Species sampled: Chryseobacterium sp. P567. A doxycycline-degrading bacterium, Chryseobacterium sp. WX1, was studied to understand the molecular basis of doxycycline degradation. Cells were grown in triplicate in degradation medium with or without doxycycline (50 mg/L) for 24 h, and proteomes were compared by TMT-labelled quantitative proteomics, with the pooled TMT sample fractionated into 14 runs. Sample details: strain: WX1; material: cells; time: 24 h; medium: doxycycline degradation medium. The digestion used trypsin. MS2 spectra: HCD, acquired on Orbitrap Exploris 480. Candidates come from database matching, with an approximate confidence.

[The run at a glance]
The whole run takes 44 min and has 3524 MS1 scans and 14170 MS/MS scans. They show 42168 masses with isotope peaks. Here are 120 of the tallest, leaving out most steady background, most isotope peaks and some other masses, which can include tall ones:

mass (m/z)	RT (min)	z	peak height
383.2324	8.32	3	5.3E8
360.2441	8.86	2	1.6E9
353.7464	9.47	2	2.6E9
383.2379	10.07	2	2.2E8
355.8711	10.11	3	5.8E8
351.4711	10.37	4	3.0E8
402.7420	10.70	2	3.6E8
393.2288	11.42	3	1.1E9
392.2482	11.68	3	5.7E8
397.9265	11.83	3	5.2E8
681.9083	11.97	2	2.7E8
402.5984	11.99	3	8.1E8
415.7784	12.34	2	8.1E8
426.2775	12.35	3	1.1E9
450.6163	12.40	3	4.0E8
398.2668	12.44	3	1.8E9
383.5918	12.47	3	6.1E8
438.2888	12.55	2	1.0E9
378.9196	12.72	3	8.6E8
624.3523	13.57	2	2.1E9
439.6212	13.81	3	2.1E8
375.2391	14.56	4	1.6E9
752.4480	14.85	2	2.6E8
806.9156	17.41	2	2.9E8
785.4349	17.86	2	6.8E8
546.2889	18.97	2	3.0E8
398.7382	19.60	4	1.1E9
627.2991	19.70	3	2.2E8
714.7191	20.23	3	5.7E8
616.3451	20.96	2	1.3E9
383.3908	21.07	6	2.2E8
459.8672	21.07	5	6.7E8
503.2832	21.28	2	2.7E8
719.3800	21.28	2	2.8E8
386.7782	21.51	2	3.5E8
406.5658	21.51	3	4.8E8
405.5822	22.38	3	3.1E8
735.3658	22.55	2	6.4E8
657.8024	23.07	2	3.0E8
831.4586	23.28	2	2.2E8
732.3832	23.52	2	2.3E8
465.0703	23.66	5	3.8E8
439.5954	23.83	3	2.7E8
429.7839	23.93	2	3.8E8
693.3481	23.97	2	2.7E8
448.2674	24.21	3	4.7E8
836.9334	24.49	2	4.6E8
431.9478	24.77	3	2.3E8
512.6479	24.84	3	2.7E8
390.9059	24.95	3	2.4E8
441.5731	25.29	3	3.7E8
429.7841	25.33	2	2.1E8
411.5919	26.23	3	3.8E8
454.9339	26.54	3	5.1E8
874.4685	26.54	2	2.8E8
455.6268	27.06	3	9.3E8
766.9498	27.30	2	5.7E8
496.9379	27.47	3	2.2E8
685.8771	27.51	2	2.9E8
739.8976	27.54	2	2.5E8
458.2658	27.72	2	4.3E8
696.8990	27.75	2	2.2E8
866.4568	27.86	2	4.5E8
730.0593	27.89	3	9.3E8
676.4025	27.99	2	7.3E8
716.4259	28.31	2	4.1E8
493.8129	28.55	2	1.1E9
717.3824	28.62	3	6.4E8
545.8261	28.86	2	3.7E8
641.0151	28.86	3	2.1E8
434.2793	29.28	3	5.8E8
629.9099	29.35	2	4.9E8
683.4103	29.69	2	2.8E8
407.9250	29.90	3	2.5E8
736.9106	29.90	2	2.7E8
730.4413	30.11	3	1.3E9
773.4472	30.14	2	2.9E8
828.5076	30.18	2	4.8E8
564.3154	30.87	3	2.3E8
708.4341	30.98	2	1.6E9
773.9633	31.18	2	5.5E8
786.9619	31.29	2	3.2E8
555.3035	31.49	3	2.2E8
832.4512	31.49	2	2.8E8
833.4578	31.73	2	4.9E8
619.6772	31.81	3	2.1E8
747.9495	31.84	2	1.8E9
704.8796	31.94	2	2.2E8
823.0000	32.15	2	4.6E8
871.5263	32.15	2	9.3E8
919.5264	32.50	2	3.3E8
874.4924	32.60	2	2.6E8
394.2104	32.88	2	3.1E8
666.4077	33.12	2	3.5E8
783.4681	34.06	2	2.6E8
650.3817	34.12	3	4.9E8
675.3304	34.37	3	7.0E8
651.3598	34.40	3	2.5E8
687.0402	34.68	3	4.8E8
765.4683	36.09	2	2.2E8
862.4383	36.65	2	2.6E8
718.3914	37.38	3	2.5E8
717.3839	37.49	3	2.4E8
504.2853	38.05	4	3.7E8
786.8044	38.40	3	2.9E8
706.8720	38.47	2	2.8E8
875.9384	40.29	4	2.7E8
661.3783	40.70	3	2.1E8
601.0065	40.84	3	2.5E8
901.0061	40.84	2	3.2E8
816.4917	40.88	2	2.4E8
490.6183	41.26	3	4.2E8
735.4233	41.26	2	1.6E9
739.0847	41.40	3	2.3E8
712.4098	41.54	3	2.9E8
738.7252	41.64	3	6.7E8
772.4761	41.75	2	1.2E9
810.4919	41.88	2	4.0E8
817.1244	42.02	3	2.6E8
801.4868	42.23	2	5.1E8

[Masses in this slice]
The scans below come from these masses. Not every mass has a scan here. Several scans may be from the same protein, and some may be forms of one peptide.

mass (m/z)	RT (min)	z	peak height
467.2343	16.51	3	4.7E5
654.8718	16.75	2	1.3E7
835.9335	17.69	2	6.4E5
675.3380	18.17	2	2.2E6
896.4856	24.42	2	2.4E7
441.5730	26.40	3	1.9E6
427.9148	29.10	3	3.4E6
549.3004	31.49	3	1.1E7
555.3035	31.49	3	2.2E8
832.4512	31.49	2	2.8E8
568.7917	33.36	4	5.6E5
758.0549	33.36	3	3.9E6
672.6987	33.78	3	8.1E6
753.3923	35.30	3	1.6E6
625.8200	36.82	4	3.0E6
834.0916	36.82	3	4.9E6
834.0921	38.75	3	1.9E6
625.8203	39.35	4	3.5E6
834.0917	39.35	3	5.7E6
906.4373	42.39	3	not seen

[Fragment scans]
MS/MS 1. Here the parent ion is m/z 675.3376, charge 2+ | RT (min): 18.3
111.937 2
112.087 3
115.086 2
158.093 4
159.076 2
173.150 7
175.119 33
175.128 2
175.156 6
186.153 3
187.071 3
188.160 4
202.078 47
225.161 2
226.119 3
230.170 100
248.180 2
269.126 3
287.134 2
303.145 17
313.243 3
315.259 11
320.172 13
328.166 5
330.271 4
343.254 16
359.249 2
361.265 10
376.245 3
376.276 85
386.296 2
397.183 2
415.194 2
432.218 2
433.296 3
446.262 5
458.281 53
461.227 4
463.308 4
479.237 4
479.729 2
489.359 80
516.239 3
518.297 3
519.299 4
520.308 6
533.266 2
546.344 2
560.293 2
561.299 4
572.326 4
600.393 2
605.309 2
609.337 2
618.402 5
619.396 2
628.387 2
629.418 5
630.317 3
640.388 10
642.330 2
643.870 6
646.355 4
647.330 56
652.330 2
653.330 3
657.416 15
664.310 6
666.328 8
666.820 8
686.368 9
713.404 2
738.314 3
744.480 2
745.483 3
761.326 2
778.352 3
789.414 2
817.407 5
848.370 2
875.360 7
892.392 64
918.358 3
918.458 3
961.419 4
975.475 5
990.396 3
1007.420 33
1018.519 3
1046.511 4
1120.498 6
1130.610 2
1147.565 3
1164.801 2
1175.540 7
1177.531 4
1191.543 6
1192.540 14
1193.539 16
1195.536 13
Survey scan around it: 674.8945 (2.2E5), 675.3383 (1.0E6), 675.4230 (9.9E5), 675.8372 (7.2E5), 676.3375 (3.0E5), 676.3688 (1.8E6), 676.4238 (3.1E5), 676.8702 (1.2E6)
Peptide candidates:
1) (tmt)-LN(deam)NNMTGAER - 99%
From: Dipeptidyl-peptidase (EU348_18435, A0A411DRR5, Chryseobacterium indologenes)
Explained peaks:
m/z 175.119: y(1)
m/z 432.218: y(4)
m/z 533.266: y(5)
m/z 664.310: y(6)
m/z 778.352: y(7)
m/z 892.392: y(8)
m/z 1007.420: y(9)
m/z 343.254: b(1)
m/z 458.281: b(2)
m/z 572.326: b(3)
m/z 686.368: b(4)
m/z 817.407: b(5)
m/z 918.458: b(6)
m/z 975.475: b(7)
m/z 1046.511: b(8)
m/z 158.093: y(1)-NH3
m/z 287.134: y(2)-NH3
m/z 415.194: y(4)-NH3
m/z 516.239: y(5)-NH3
m/z 761.326: y(7)-NH3
m/z 875.360: y(8)-NH3
m/z 990.396: y(9)-NH3
m/z 315.259: a(1)
m/z 789.414: a(5)
m/z 1018.519: a(8)
m/z 666.328: p-H2O^2
m/z 666.820: p-NH3^2
m/z 112.087: imm(R-NH3)
m/z 230.170: tag ion

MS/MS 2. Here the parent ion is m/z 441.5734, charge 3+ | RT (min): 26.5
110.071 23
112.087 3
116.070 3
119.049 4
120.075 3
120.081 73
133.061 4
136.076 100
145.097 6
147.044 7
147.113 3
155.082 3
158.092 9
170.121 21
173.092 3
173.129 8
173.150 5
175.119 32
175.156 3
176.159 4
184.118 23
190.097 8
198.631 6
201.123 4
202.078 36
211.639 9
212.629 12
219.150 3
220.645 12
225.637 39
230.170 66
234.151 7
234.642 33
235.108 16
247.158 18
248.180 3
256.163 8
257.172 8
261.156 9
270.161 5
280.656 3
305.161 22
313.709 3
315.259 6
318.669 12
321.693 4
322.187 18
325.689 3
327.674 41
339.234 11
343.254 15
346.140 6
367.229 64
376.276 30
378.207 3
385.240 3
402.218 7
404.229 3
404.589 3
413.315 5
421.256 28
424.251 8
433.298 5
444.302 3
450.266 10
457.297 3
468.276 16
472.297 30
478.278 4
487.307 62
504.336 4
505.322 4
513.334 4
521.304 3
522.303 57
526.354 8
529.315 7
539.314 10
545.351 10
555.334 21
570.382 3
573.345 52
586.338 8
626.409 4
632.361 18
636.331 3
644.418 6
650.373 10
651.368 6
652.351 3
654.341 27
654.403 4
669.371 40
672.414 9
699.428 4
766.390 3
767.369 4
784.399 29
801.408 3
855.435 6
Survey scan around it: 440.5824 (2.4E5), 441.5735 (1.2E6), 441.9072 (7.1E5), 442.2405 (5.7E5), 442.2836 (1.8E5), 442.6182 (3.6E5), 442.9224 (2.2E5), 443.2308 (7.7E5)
Peptide candidates:
1) (tmt)-HTADFTVFR - 99%
From: Dipeptidyl-peptidase (EU348_18435, A0A411DRR5, Chryseobacterium indologenes)
Explained peaks:
m/z 175.119: y(1)
m/z 322.187: y(2)
m/z 421.256: y(3)
m/z 522.303: y(4)
m/z 669.371: y(5)
m/z 784.399: y(6)
m/z 855.435: y(7)
m/z 367.229: b(1)
m/z 184.118: b(1)^2
m/z 468.276: b(2)
m/z 234.642: b(2)^2
m/z 539.314: b(3)
m/z 270.161: b(3)^2
m/z 654.341: b(4)
m/z 327.674: b(4)^2
m/z 801.408: b(5)
m/z 158.092: y(1)-NH3
m/z 305.161: y(2)-NH3
m/z 404.229: y(3)-NH3
m/z 652.351: y(5)-NH3
m/z 766.390: y(6)-H2O
m/z 767.369: y(6)-NH3
m/z 450.266: b(2)-H2O
m/z 225.637: b(2)-H2O^2
m/z 521.304: b(3)-H2O
m/z 261.156: b(3)-H2O^2
m/z 636.331: b(4)-H2O
m/z 318.669: b(4)-H2O^2
m/z 339.234: a(1)
m/z 145.097: internal TA-CO
m/z 155.082: internal TA-H2O
m/z 173.092: internal TA
m/z 173.129: internal TV-CO
m/z 201.123: internal TV
m/z 110.071: imm(H)
m/z 112.087: imm(R-NH3)
m/z 120.081: imm(F)
m/z 230.170: tag ion

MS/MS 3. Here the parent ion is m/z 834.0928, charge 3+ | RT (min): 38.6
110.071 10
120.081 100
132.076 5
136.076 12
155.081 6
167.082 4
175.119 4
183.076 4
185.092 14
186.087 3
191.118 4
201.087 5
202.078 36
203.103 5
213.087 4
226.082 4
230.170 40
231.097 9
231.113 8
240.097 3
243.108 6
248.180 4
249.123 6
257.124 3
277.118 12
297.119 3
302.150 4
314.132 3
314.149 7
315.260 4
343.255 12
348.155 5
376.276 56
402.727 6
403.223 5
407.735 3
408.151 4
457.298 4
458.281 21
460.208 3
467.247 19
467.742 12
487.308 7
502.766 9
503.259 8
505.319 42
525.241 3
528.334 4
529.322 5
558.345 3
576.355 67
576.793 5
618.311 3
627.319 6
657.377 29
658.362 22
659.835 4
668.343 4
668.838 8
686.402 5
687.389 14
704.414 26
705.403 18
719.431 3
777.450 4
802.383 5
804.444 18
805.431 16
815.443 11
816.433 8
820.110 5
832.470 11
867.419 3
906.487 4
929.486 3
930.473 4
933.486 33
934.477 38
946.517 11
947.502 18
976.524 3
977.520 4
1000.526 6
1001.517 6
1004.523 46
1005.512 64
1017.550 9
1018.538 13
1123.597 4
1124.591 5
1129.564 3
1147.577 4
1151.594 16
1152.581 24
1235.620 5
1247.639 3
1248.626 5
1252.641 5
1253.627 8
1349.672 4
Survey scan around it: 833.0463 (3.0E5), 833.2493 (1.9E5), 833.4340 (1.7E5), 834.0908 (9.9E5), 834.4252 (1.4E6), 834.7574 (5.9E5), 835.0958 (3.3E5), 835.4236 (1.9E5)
Peptide candidates:
1) (tmt)-INAEFEAFTTEAN(deam)QQAEK(tmt) - 90%
From: Histone H1 (EU348_01095, A0A411DHK6, Chryseobacterium indologenes)
Explained peaks:
m/z 376.276: y(1)
m/z 505.319: y(2)
m/z 576.355: y(3)
m/z 704.414: y(4)
m/z 832.470: y(5)
m/z 947.502: y(6)
m/z 1018.538: y(7)
m/z 1147.577: y(8)
m/z 1248.626: y(9)
m/z 1349.672: y(10)
m/z 343.255: b(1)
m/z 457.298: b(2)
m/z 528.334: b(3)
m/z 657.377: b(4)
m/z 804.444: b(5)
m/z 933.486: b(6)
m/z 1004.523: b(7)
m/z 1151.594: b(8)
m/z 1252.641: b(9)
m/z 487.308: y(2)-H2O
m/z 558.345: y(3)-H2O
m/z 686.402: y(4)-H2O
m/z 687.389: y(4)-NH3
m/z 815.443: y(5)-NH3
m/z 407.735: y(5)-H2O^2
m/z 929.486: y(6)-H2O
m/z 930.473: y(6)-NH3
m/z 1000.526: y(7)-H2O
m/z 1001.517: y(7)-NH3
m/z 1129.564: y(8)-H2O
m/z 1235.620: b(9)-NH3
m/z 315.260: a(1)
m/z 976.524: a(7)
m/z 1123.597: a(8)
m/z 183.076: internal AE-H2O
m/z 185.092: internal TT-H2O
m/z 186.087: internal NA
m/z 201.087: internal AE
m/z 203.103: internal TT
m/z 213.087: internal TE-H2O
m/z 231.097: internal TE
m/z 231.113: internal FT-H2O
m/z 249.123: internal FT
m/z 257.124: internal QQ
m/z 277.118: internal EF
m/z 348.155: internal AEF
m/z 120.081: imm(F)
m/z 230.170: tag ion

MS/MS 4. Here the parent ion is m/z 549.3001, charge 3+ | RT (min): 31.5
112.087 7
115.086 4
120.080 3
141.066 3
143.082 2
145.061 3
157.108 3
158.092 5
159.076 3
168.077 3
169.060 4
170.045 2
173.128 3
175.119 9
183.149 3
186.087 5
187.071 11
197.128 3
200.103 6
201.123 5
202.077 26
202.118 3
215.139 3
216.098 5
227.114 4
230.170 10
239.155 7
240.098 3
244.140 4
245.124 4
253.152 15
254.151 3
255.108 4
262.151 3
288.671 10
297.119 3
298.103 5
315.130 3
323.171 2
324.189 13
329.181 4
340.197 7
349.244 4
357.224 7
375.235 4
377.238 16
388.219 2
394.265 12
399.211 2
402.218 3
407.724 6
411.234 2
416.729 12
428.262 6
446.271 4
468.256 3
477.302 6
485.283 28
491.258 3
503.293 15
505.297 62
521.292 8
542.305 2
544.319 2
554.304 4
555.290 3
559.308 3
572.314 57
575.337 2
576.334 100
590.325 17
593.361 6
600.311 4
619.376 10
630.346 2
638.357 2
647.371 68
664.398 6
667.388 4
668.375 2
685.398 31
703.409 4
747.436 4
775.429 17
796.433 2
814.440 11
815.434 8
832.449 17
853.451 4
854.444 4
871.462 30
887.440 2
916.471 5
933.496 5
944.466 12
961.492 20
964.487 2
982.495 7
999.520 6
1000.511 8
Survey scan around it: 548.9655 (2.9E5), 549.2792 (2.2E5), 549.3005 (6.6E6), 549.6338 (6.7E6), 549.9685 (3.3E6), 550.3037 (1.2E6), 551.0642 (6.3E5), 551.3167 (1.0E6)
Peptide candidates: unknown

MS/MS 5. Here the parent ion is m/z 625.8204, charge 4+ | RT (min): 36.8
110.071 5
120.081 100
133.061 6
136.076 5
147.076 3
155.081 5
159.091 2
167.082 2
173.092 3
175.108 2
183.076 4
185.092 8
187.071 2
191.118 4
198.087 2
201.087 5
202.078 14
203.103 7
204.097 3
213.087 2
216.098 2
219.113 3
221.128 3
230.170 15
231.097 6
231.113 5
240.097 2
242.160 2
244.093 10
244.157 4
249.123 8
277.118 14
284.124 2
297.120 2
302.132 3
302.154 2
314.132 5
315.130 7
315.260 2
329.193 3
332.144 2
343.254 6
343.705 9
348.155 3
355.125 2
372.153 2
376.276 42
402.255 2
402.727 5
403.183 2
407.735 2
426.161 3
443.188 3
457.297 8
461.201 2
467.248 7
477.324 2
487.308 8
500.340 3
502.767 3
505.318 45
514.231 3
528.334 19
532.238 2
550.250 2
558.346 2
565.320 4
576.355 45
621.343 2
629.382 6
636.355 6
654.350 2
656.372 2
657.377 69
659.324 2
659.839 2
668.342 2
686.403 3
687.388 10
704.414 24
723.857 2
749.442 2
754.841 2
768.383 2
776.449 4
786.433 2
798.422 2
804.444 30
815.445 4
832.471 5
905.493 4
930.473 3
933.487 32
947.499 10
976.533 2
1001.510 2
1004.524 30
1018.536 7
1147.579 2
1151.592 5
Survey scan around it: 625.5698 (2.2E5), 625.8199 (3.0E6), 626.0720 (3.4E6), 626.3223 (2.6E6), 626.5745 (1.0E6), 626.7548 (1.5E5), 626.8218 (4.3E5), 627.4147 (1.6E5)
The same neutral mass as scan 3, in a different charge state, but 2 min earlier. Shared peaks include that scan's y(1), y(2), y(3), y(4), y(5), y(6), y(7) and y(8).
Peptide candidates:
1) (tmt)-INAEFEAFTTEAN(deam)QQAEK(tmt) - 95%
From: Histone H1 (EU348_01095, A0A411DHK6, Chryseobacterium indologenes)
Explained peaks:
m/z 376.276: y(1)
m/z 505.318: y(2)
m/z 576.355: y(3)
m/z 704.414: y(4)
m/z 832.471: y(5)
m/z 947.499: y(6)
m/z 1018.536: y(7)
m/z 1147.579: y(8)
m/z 343.254: b(1)
m/z 457.297: b(2)
m/z 528.334: b(3)
m/z 657.377: b(4)
m/z 804.444: b(5)
m/z 933.487: b(6)
m/z 1004.524: b(7)
m/z 1151.592: b(8)
m/z 487.308: y(2)-H2O
m/z 244.157: y(2)-H2O^2
m/z 558.346: y(3)-H2O
m/z 686.403: y(4)-H2O
m/z 687.388: y(4)-NH3
m/z 343.705: y(4)-H2O^2
m/z 815.445: y(5)-NH3
m/z 407.735: y(5)-H2O^2
m/z 930.473: y(6)-NH3
m/z 1001.510: y(7)-NH3
m/z 786.433: b(5)-H2O
m/z 315.260: a(1)
m/z 500.340: a(3)
m/z 629.382: a(4)
m/z 776.449: a(5)
m/z 905.493: a(6)
m/z 976.533: a(7)
m/z 173.092: internal AE-CO
m/z 175.108: internal TT-CO
m/z 183.076: internal AE-H2O
m/z 185.092: internal TT-H2O
m/z 187.071: internal AN(deam)
m/z 191.118: internal AF-CO
m/z 201.087: internal AE
m/z 203.103: internal TT
m/z 213.087: internal TE-H2O
m/z 216.098: internal N(deam)Q-CO
m/z 219.113: internal AF
m/z 221.128: internal FT-CO
m/z 231.097: internal TE
m/z 231.113: internal FT-H2O
m/z 244.093: internal N(deam)Q
m/z 249.123: internal FT
m/z 277.118: internal EF
m/z 297.120: internal NAE-H2O
m/z 315.130: internal NAE
m/z 332.144: internal TTE
m/z 348.155: internal AEF
m/z 372.153: internal N(deam)QQ
m/z 403.183: internal TTEA
m/z 443.188: internal AN(deam)QQ
m/z 120.081: imm(F)
m/z 230.170: tag ion

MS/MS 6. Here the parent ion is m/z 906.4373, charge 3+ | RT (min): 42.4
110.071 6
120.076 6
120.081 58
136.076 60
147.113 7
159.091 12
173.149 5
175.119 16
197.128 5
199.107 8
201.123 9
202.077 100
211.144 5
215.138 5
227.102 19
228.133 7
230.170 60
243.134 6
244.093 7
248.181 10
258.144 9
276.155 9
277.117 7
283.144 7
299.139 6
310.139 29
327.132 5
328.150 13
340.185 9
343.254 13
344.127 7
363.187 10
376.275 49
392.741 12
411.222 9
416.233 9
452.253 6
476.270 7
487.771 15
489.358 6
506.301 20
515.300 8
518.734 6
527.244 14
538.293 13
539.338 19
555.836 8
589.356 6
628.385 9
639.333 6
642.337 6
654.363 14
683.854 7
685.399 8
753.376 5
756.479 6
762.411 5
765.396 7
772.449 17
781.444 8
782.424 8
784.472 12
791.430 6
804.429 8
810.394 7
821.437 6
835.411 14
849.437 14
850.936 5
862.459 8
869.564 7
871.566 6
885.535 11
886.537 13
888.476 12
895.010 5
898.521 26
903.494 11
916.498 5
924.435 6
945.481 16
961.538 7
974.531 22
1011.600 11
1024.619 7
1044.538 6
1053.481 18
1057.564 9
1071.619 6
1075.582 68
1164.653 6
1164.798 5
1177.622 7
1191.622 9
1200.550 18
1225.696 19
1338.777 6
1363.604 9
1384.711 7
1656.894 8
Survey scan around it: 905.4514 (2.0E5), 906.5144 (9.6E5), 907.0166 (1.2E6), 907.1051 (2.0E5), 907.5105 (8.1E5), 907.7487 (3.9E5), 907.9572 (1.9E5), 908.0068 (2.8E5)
Peptide candidates:
1) (tmt)-DFFNGNEFYYFVYQDYK(tmt) - 99%
From: Dipeptidyl-peptidase (EU348_18435, A0A411DRR5, Chryseobacterium indologenes)
Explained peaks:
m/z 376.275: y(1)
m/z 539.338: y(2)
m/z 654.363: y(3)
m/z 782.424: y(4)
m/z 945.481: y(5)
m/z 1191.622: y(7)
m/z 639.333: b(3)
m/z 753.376: b(4)
m/z 810.394: b(5)
m/z 924.435: b(6)
m/z 1053.481: b(7)
m/z 1200.550: b(8)
m/z 1363.604: b(9)
m/z 765.396: y(4)-NH3
m/z 120.081: imm(F)
m/z 136.076: imm(Y)
m/z 230.170: tag ion

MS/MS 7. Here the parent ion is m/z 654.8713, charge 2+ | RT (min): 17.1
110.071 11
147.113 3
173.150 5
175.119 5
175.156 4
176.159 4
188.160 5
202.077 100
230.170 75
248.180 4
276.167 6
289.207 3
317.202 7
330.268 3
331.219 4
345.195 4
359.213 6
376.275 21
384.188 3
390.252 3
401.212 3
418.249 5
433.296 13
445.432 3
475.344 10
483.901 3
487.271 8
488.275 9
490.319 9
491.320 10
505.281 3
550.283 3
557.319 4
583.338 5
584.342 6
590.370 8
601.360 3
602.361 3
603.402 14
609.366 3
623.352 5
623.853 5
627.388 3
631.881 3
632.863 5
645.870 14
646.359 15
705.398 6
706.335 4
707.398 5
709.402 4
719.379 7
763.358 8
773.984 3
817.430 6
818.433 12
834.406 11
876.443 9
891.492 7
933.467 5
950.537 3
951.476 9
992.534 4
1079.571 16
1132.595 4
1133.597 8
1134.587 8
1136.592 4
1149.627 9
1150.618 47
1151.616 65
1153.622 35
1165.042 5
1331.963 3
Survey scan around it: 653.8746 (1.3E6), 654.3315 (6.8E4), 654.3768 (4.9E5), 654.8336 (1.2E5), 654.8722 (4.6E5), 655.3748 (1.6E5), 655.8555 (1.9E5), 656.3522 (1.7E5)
Peptide candidates:
1) (tmt)-STC(cam)QGIGK(tmt) - 98%
From: Chaperone protein DnaJ (dnaJ, A0A1Z3VXR9, Chryseobacterium indologenes)
Explained peaks:
m/z 376.275: y(1)
m/z 433.296: y(2)
m/z 603.402: y(4)
m/z 891.492: y(6)
m/z 992.534: y(7)
m/z 317.202: b(1)
m/z 418.249: b(2)
m/z 706.335: b(4)
m/z 763.358: b(5)
m/z 876.443: b(6)
m/z 933.467: b(7)
m/z 289.207: a(1)
m/z 390.252: a(2)
m/z 550.283: a(3)
m/z 645.870: p-H2O^2
m/z 646.359: p-NH3^2
m/z 230.170: tag ion

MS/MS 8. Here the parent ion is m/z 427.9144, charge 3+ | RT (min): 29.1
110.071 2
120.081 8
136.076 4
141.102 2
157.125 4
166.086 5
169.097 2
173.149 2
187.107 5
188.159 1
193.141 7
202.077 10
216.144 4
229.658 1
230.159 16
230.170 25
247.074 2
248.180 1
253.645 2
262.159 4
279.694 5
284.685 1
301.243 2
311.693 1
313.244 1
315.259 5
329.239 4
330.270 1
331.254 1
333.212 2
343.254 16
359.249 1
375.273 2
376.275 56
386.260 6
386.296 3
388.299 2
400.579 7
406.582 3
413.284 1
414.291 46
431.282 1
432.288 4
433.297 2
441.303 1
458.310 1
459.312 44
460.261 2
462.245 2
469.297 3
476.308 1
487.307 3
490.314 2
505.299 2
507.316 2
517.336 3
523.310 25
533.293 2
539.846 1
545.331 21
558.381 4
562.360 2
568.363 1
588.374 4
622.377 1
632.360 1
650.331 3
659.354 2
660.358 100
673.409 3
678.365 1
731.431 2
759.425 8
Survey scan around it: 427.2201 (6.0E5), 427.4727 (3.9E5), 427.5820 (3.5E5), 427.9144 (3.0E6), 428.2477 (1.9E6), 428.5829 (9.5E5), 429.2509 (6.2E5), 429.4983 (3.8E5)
Peptide candidates:
1) (tmt)-LAMDVM(ox)K(tmt) - 98%
From: Dipeptidyl-peptidase (EU348_18435, A0A411DRR5, Chryseobacterium indologenes)
Explained peaks:
m/z 376.275: y(1)
m/z 523.310: y(2)
m/z 262.159: y(2)^2
m/z 622.377: y(3)
m/z 311.693: y(3)^2
m/z 343.254: b(1)
m/z 414.291: b(2)
m/z 545.331: b(3)
m/z 660.358: b(4)
m/z 759.425: b(5)
m/z 359.249: y(1)-NH3
m/z 459.312: y(2)-CH4SO
m/z 505.299: y(2)-H2O
m/z 230.159: y(2)-CH4SO^2
m/z 253.645: y(2)-NH3^2
m/z 558.381: y(3)-CH4SO
m/z 279.694: y(3)-CH4SO^2
m/z 673.409: y(4)-CH4SO
m/z 315.259: a(1)
m/z 386.296: a(2)
m/z 517.336: a(3)
m/z 632.360: a(4)
m/z 731.431: a(5)
m/z 406.582: p-CH4SO^3
m/z 247.074: internal MD
m/z 230.170: tag ion

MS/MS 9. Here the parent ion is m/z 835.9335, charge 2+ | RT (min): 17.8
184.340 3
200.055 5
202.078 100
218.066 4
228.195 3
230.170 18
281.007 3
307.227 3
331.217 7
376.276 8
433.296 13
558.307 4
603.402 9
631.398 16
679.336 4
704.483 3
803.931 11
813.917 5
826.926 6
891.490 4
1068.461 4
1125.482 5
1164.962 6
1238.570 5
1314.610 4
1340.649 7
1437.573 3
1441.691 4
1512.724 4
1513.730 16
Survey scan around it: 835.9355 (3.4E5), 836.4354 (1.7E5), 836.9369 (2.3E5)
Compared with scan 7, this peptide measures about 362.12 Da heavier. Shared peaks include that scan's y(1), y(2), y(4) and y(6). Moved by the same mass: scan 7's b(4) to 1068.461 (b(7) here), b(5) to 1125.482 (b(8) here), b(6) to 1238.570 (b(9) here).
Peptide candidates:
1) (tmt)-TTC(cam)STC(cam)QGIGK(tmt) - 99%
From: Chaperone protein DnaJ (dnaJ, A0A1Z3VXR9, Chryseobacterium indologenes)
Explained peaks:
m/z 376.276: y(1)
m/z 433.296: y(2)
m/z 603.402: y(4)
m/z 891.490: y(6)
m/z 1340.649: y(10)
m/z 331.217: b(1)
m/z 1068.461: b(7)
m/z 1125.482: b(8)
m/z 1238.570: b(9)
m/z 826.926: p-H2O^2
m/z 230.170: tag ion

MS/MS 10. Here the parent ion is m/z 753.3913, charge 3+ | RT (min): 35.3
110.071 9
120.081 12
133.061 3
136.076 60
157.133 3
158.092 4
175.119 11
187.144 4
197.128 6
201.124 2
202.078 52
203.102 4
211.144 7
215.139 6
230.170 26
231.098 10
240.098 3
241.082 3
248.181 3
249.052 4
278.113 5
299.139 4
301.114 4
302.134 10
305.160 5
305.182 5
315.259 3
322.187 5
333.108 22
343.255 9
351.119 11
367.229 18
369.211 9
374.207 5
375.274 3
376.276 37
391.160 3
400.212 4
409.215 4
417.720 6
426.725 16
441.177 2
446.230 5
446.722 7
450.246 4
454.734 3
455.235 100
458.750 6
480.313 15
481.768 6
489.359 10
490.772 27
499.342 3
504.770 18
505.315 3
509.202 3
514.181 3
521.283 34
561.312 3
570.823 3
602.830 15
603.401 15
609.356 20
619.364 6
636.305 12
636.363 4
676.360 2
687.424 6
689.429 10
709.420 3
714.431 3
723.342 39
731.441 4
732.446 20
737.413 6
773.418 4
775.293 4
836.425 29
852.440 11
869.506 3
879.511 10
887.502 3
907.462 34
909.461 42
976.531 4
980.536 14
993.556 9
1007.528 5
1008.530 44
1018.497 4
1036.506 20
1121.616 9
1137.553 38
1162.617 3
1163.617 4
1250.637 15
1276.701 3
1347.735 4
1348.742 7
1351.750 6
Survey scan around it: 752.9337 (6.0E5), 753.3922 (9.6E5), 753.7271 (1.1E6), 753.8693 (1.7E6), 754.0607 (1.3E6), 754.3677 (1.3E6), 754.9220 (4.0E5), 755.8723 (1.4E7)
Peptide candidates:
1) (tmt)-HIEQDGVITEALSN(deam)AQFR - 99%
From: Translation initiation factor IF-1 (infA, A0A0N0IVB2, Chryseobacterium indologenes)
Explained peaks:
m/z 175.119: y(1)
m/z 322.187: y(2)
m/z 450.246: y(3)
m/z 521.283: y(4)
m/z 636.305: y(5)
m/z 723.342: y(6)
m/z 836.425: y(7)
m/z 907.462: y(8)
m/z 1036.506: y(9)
m/z 1137.553: y(10)
m/z 1250.637: y(11)
m/z 367.229: b(1)
m/z 480.313: b(2)
m/z 609.356: b(3)
m/z 305.182: b(3)^2
m/z 737.413: b(4)
m/z 369.211: b(4)^2
m/z 852.440: b(5)
m/z 426.725: b(5)^2
m/z 909.461: b(6)
m/z 455.235: b(6)^2
m/z 1008.530: b(7)
m/z 504.770: b(7)^2
m/z 1121.616: b(8)
m/z 561.312: b(8)^2
m/z 676.360: b(10)^2
m/z 158.092: y(1)-NH3
m/z 305.160: y(2)-NH3
m/z 1018.497: y(9)-H2O
m/z 417.720: b(5)-H2O^2
m/z 446.230: b(6)-H2O^2
m/z 446.722: b(6)-NH3^2
m/z 602.830: b(9)-H2O^2
m/z 709.420: a(4)
m/z 980.536: a(7)
m/z 187.144: internal IT-CO
m/z 197.128: internal IT-H2O
m/z 201.124: internal LS
m/z 203.102: internal TE-CO
m/z 215.139: internal IT
m/z 231.098: internal TE
m/z 301.114: internal QDG
m/z 302.134: internal TEA
m/z 110.071: imm(H)
m/z 120.081: imm(F)
m/z 230.170: tag ion

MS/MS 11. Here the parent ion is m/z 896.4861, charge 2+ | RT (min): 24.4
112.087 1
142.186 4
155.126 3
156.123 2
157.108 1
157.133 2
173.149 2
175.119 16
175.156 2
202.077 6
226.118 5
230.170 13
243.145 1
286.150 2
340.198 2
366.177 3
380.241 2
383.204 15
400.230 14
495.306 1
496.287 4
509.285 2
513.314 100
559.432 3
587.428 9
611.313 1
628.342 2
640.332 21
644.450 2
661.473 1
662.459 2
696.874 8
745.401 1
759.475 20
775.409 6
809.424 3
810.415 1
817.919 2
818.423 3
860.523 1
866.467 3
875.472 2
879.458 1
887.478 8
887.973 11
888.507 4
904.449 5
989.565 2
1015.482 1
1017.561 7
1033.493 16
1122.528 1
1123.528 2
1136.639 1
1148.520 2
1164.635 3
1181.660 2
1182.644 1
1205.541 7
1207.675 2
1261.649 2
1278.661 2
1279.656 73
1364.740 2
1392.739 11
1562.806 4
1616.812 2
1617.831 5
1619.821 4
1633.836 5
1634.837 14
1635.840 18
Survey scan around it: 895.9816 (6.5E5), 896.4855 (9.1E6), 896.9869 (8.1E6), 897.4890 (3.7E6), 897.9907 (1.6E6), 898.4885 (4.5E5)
Peptide candidates:
1) (tmt)-K(tmt)GDEEFDLPQR - 99%
From: Dipeptidyl-peptidase (EU348_18435, A0A411DRR5, Chryseobacterium indologenes)
Explained peaks:
m/z 175.119: y(1)
m/z 400.230: y(3)
m/z 513.314: y(4)
m/z 628.342: y(5)
m/z 775.409: y(6)
m/z 904.449: y(7)
m/z 1033.493: y(8)
m/z 1148.520: y(9)
m/z 1205.541: y(10)
m/z 587.428: b(1)
m/z 644.450: b(2)
m/z 759.475: b(3)
m/z 1017.561: b(5)
m/z 509.285: b(5)^2
m/z 1164.635: b(6)
m/z 1279.656: b(7)
m/z 640.332: b(7)^2
m/z 1392.739: b(8)
m/z 696.874: b(8)^2
m/z 745.401: b(9)^2
m/z 809.424: b(10)^2
m/z 157.108: y(1)-H2O
m/z 286.150: y(2)-NH3
m/z 383.204: y(3)-NH3
m/z 495.306: y(4)-H2O
m/z 496.287: y(4)-NH3
m/z 611.313: y(5)-NH3
m/z 1015.482: y(8)-H2O
m/z 1261.649: b(7)-H2O
m/z 559.432: a(1)
m/z 989.565: a(5)
m/z 1136.639: a(6)
m/z 1364.740: a(8)
m/z 887.478: p-H2O^2
m/z 887.973: p-NH3^2
m/z 226.118: internal PQ
m/z 112.087: imm(R-NH3)
m/z 230.170: tag ion

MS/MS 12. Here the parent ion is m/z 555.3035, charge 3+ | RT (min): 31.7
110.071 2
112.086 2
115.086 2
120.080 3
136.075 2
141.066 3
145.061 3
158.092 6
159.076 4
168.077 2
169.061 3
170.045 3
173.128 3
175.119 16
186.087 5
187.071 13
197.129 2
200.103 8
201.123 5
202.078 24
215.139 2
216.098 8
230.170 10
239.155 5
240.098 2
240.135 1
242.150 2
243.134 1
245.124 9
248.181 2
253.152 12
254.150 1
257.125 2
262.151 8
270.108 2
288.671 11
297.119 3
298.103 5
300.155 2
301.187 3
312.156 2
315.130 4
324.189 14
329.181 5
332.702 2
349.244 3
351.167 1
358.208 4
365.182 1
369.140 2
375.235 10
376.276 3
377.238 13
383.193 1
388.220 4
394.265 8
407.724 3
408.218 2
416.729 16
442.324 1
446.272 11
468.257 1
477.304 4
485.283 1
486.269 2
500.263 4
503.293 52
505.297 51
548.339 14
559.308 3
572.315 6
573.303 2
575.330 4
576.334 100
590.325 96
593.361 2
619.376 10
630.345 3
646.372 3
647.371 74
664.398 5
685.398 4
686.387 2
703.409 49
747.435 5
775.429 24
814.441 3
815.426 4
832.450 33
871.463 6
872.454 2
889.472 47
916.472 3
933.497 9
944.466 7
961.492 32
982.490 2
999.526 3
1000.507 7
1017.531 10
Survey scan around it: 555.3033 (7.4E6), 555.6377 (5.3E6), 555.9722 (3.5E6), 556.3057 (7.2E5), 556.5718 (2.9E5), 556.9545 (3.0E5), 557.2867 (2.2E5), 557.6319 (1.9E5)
Peptide candidates:
1) (tmt)-FQAAQGELSGALSR - 99%
From: LemA family protein (EU348_13980, A0A411DPE2, Chryseobacterium indologenes)
Explained peaks:
m/z 175.119: y(1)
m/z 262.151: y(2)
m/z 375.235: y(3)
m/z 446.272: y(4)
m/z 503.293: y(5)
m/z 590.325: y(6)
m/z 703.409: y(7)
m/z 416.729: y(8)^2
m/z 889.472: y(9)
m/z 1017.531: y(10)
m/z 377.238: b(1)
m/z 505.297: b(2)
m/z 576.334: b(3)
m/z 647.371: b(4)
m/z 775.429: b(5)
m/z 832.450: b(6)
m/z 961.492: b(7)
m/z 158.092: y(1)-NH3
m/z 245.124: y(2)-NH3
m/z 358.208: y(3)-NH3
m/z 485.283: y(5)-H2O
m/z 486.269: y(5)-NH3
m/z 572.315: y(6)-H2O
m/z 573.303: y(6)-NH3
m/z 685.398: y(7)-H2O
m/z 686.387: y(7)-NH3
m/z 407.724: y(8)-H2O^2
m/z 408.218: y(8)-NH3^2
m/z 871.463: y(9)-H2O
m/z 872.454: y(9)-NH3
m/z 999.526: y(10)-H2O
m/z 1000.507: y(10)-NH3
m/z 500.263: y(10)-H2O^2
m/z 559.308: b(3)-NH3
m/z 630.345: b(4)-NH3
m/z 814.441: b(6)-H2O
m/z 815.426: b(6)-NH3
m/z 944.466: b(7)-NH3
m/z 349.244: a(1)
m/z 477.304: a(2)
m/z 548.339: a(3)
m/z 619.376: a(4)
m/z 747.435: a(5)
m/z 933.497: a(7)
m/z 145.061: internal SG
m/z 159.076: internal GE-CO
m/z 169.061: internal GE-H2O
m/z 173.128: internal LS-CO
m/z 186.087: internal QG
m/z 187.071: internal GE
m/z 200.103: internal QA
m/z 201.123: internal LS
m/z 215.139: internal EL-CO
m/z 216.098: internal SGA
m/z 242.150: internal GAL
m/z 243.134: internal EL
m/z 257.125: internal AQG
m/z 297.119: internal QGE-H2O
m/z 300.155: internal GEL
m/z 315.130: internal QGE
m/z 329.181: internal LSGA
m/z 112.086: imm(R-NH3)
m/z 120.080: imm(F)
m/z 230.170: tag ion

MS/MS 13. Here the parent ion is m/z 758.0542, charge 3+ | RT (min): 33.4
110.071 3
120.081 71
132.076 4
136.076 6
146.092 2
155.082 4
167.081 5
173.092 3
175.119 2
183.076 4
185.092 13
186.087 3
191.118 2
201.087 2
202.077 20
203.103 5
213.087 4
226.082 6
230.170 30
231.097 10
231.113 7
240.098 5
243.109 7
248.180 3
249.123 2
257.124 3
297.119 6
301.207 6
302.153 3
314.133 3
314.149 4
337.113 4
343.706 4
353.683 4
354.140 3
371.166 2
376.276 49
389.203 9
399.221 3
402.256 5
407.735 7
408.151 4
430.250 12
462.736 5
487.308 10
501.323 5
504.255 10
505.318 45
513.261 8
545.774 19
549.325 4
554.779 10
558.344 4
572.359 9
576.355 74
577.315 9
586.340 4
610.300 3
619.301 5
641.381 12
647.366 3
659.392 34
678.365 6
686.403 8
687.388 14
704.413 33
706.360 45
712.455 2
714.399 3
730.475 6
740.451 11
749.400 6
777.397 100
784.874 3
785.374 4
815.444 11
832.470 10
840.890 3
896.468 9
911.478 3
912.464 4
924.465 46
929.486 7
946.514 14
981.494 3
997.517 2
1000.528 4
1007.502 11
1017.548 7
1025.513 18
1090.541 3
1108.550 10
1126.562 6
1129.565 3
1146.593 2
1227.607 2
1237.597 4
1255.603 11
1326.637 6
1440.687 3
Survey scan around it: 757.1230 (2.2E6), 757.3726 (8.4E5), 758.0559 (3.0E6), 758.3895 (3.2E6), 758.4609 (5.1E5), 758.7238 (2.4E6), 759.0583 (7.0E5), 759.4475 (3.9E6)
Relative to scan 5, the neutral mass is about 228.11 Da lighter. The peaks in common include that scan's y(1), y(2), y(3), y(4) and y(5).
Peptide candidates:
1) (tmt)-AEFEAFTTEANQQAEK(tmt) - 99%
From: Histone H1 (EU348_01095, A0A411DHK6, Chryseobacterium indologenes)
Explained peaks:
m/z 376.276: y(1)
m/z 505.318: y(2)
m/z 576.355: y(3)
m/z 704.413: y(4)
m/z 832.470: y(5)
m/z 946.514: y(6)
m/z 1017.548: y(7)
m/z 1146.593: y(8)
m/z 301.207: b(1)
m/z 430.250: b(2)
m/z 577.315: b(3)
m/z 706.360: b(4)
m/z 777.397: b(5)
m/z 924.465: b(6)
m/z 1025.513: b(7)
m/z 1126.562: b(8)
m/z 1255.603: b(9)
m/z 1326.637: b(10)
m/z 1440.687: b(11)
m/z 487.308: y(2)-H2O
m/z 558.344: y(3)-H2O
m/z 686.403: y(4)-H2O
m/z 687.388: y(4)-NH3
m/z 343.706: y(4)-H2O^2
m/z 815.444: y(5)-NH3
m/z 407.735: y(5)-H2O^2
m/z 929.486: y(6)-NH3
m/z 1000.528: y(7)-NH3
m/z 1129.565: y(8)-NH3
m/z 1007.502: b(7)-H2O
m/z 1108.550: b(8)-H2O
m/z 1237.597: b(9)-H2O
m/z 402.256: a(2)
m/z 549.325: a(3)
m/z 678.365: a(4)
m/z 749.400: a(5)
m/z 896.468: a(6)
m/z 997.517: a(7)
m/z 1227.607: a(9)
m/z 173.092: internal EA-CO
m/z 183.076: internal EA-H2O
m/z 185.092: internal TT-H2O
m/z 186.087: internal AN
m/z 201.087: internal EA
m/z 203.103: internal TT
m/z 213.087: internal TE-H2O
m/z 231.097: internal TE
m/z 231.113: internal FT-H2O
m/z 243.109: internal NQ
m/z 249.123: internal FT
m/z 257.124: internal QQ
m/z 371.166: internal NQQ
m/z 120.081: imm(F)
m/z 230.170: tag ion

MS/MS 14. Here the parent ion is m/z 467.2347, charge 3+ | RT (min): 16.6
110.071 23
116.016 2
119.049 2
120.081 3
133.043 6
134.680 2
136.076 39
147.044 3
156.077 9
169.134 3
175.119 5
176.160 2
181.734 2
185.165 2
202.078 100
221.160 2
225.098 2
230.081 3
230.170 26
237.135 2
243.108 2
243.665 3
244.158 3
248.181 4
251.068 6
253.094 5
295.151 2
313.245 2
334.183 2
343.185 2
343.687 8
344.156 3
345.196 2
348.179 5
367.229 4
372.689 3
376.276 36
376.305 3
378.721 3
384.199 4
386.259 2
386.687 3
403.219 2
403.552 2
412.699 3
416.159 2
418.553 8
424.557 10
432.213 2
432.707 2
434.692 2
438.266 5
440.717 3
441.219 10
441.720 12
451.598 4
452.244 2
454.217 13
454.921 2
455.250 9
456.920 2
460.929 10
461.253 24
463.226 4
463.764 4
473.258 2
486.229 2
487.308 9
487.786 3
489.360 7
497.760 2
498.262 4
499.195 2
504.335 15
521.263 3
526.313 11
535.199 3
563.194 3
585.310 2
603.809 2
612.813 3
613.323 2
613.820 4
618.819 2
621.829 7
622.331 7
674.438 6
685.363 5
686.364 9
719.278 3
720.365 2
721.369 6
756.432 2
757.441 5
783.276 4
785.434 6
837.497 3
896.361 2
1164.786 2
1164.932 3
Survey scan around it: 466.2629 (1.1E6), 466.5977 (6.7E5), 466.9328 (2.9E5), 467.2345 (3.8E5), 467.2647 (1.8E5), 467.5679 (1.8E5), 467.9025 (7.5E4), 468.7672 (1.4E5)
Peptide candidates:
1) YM(ox)DHYGIQK(tmt) - 99%
From: Alpha/beta fold hydrolase (EG352_09130, A0AAD0YVC8, Chryseobacterium indologenes)
Explained peaks:
m/z 376.276: y(1)
m/z 504.335: y(2)
m/z 674.438: y(4)
m/z 837.497: y(5)
m/z 487.786: y(6)^2
m/z 618.819: y(8)^2
m/z 563.194: b(4)
m/z 783.276: b(6)
m/z 896.361: b(7)
m/z 487.308: y(2)-NH3
m/z 244.158: y(2)-NH3^2
m/z 499.195: b(4)-CH4SO
m/z 719.278: b(6)-CH4SO
m/z 535.199: a(4)
m/z 416.159: internal DHY
m/z 110.071: imm(H)
m/z 136.076: imm(Y)
m/z 230.170: tag ion

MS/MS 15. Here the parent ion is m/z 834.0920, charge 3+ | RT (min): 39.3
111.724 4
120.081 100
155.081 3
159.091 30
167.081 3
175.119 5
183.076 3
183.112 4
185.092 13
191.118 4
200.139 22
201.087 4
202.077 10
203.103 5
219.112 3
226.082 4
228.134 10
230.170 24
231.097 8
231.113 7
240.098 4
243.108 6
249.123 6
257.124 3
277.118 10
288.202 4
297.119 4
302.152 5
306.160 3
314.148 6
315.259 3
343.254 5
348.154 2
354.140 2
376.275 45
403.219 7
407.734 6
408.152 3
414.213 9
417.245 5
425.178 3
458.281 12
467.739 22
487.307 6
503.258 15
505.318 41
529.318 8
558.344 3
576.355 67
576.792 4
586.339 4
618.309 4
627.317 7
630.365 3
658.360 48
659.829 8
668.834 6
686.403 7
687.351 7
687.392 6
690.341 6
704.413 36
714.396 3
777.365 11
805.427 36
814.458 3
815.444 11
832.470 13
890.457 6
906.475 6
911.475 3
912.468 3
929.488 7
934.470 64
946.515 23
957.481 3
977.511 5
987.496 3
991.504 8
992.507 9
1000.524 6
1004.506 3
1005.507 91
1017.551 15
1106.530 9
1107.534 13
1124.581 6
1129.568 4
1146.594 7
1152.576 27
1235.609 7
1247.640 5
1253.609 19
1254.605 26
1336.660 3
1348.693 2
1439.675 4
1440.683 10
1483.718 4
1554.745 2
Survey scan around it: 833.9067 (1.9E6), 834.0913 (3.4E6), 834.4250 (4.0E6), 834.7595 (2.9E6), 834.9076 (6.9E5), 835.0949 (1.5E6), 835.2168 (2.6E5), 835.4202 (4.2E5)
Same neutral mass as scan 5, in a different charge state, but 2 min later. A modification may sit on another residue here, which would move the fragments between the two sites. Recurring here: that scan's b(1), y(1), y(2), y(3), y(4) and y(5).
Peptide candidates:
1) (tmt)-IN(deam)AEFEAFTTEANQQAEK(tmt) - 99%
From: Histone H1 (EU348_01095, A0A411DHK6, Chryseobacterium indologenes)
Explained peaks:
m/z 376.275: y(1)
m/z 505.318: y(2)
m/z 576.355: y(3)
m/z 704.413: y(4)
m/z 832.470: y(5)
m/z 946.515: y(6)
m/z 1017.551: y(7)
m/z 1146.594: y(8)
m/z 1247.640: y(9)
m/z 1348.693: y(10)
m/z 343.254: b(1)
m/z 458.281: b(2)
m/z 529.318: b(3)
m/z 658.360: b(4)
m/z 805.427: b(5)
m/z 934.470: b(6)
m/z 1005.507: b(7)
m/z 1152.576: b(8)
m/z 1483.718: b(11)
m/z 1554.745: b(12)
m/z 487.307: y(2)-H2O
m/z 558.344: y(3)-H2O
m/z 686.403: y(4)-H2O
m/z 687.392: y(4)-NH3
m/z 814.458: y(5)-H2O
m/z 815.444: y(5)-NH3
m/z 407.734: y(5)-H2O^2
m/z 929.488: y(6)-NH3
m/z 1000.524: y(7)-NH3
m/z 1129.568: y(8)-NH3
m/z 987.496: b(7)-H2O
m/z 1235.609: b(9)-H2O
m/z 1336.660: b(10)-H2O
m/z 315.259: a(1)
m/z 630.365: a(4)
m/z 906.475: a(6)
m/z 977.511: a(7)
m/z 1124.581: a(8)
m/z 183.076: internal AE-H2O
m/z 185.092: internal TT-H2O
m/z 191.118: internal AF-CO
m/z 201.087: internal AE
m/z 203.103: internal TT
m/z 219.112: internal AF
m/z 231.097: internal TE
m/z 231.113: internal FT-H2O
m/z 243.108: internal NQ
m/z 249.123: internal FT
m/z 257.124: internal QQ
m/z 277.118: internal EF
m/z 348.154: internal AEF
m/z 120.081: imm(F)
m/z 230.170: tag ion

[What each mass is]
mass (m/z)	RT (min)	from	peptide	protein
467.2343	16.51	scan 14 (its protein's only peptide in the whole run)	YM(ox)DHYGIQK(tmt)	Alpha/beta fold hydrolase (A0AAD0YVC8) (rests on one peptide)
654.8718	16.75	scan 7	(tmt)-STC(cam)QGIGK(tmt)	dnaJ
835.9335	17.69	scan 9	(tmt)-TTC(cam)STC(cam)QGIGK(tmt)	dnaJ
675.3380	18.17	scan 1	(tmt)-LN(deam)NNMTGAER	Dipeptidyl-peptidase (A0A411DRR5)
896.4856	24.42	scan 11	(tmt)-K(tmt)GDEEFDLPQR	Dipeptidyl-peptidase (A0A411DRR5)
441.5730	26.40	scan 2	(tmt)-HTADFTVFR	Dipeptidyl-peptidase (A0A411DRR5)
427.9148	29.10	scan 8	(tmt)-LAMDVM(ox)K(tmt)	Dipeptidyl-peptidase (A0A411DRR5)
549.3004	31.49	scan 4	unknown	-
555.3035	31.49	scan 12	(tmt)-FQAAQGELSGALSR	LemA family protein (A0A411DPE2)
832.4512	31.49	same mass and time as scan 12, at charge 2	(tmt)-FQAAQGELSGALSR	LemA family protein (A0A411DPE2)
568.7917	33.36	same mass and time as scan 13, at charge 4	(tmt)-AEFEAFTTEANQQAEK(tmt)	Histone H1 (A0A411DHK6)
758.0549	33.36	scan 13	(tmt)-AEFEAFTTEANQQAEK(tmt)	Histone H1 (A0A411DHK6)
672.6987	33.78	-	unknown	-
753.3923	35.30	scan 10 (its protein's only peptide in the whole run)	(tmt)-HIEQDGVITEALSN(deam)AQFR	infA (rests on one peptide)
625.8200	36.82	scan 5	(tmt)-INAEFEAFTTEAN(deam)QQAEK(tmt)	Histone H1 (A0A411DHK6)
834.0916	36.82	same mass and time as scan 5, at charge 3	(tmt)-INAEFEAFTTEAN(deam)QQAEK(tmt)	Histone H1 (A0A411DHK6)
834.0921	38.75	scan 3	(tmt)-INAEFEAFTTEAN(deam)QQAEK(tmt)	Histone H1 (A0A411DHK6)
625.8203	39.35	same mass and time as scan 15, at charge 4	(tmt)-IN(deam)AEFEAFTTEANQQAEK(tmt)	Histone H1 (A0A411DHK6)
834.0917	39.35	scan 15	(tmt)-IN(deam)AEFEAFTTEANQQAEK(tmt)	Histone H1 (A0A411DHK6)
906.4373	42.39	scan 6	(tmt)-DFFNGNEFYYFVYQDYK(tmt)	Dipeptidyl-peptidase (A0A411DRR5)

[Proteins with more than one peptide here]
- Scans 1, 2, 6, 8 and 11: 5 peptides of Dipeptidyl-peptidase (EU348_18435, A0A411DRR5, Chryseobacterium indologenes). These scans cover residues 138-147, 174-190, 217-225, 298-304 and 600-610 of its 734 residues.
- Scans 3, 5, 13 and 15: 2 peptides of Histone H1 (EU348_01095, A0A411DHK6, Chryseobacterium indologenes). These scans cover residues 8-25 of its 58 residues.
- Scans 7 and 9: 2 peptides of Chaperone protein DnaJ (dnaJ, A0A1Z3VXR9, Chryseobacterium indologenes). These scans cover residues 183-193 of its 372 residues.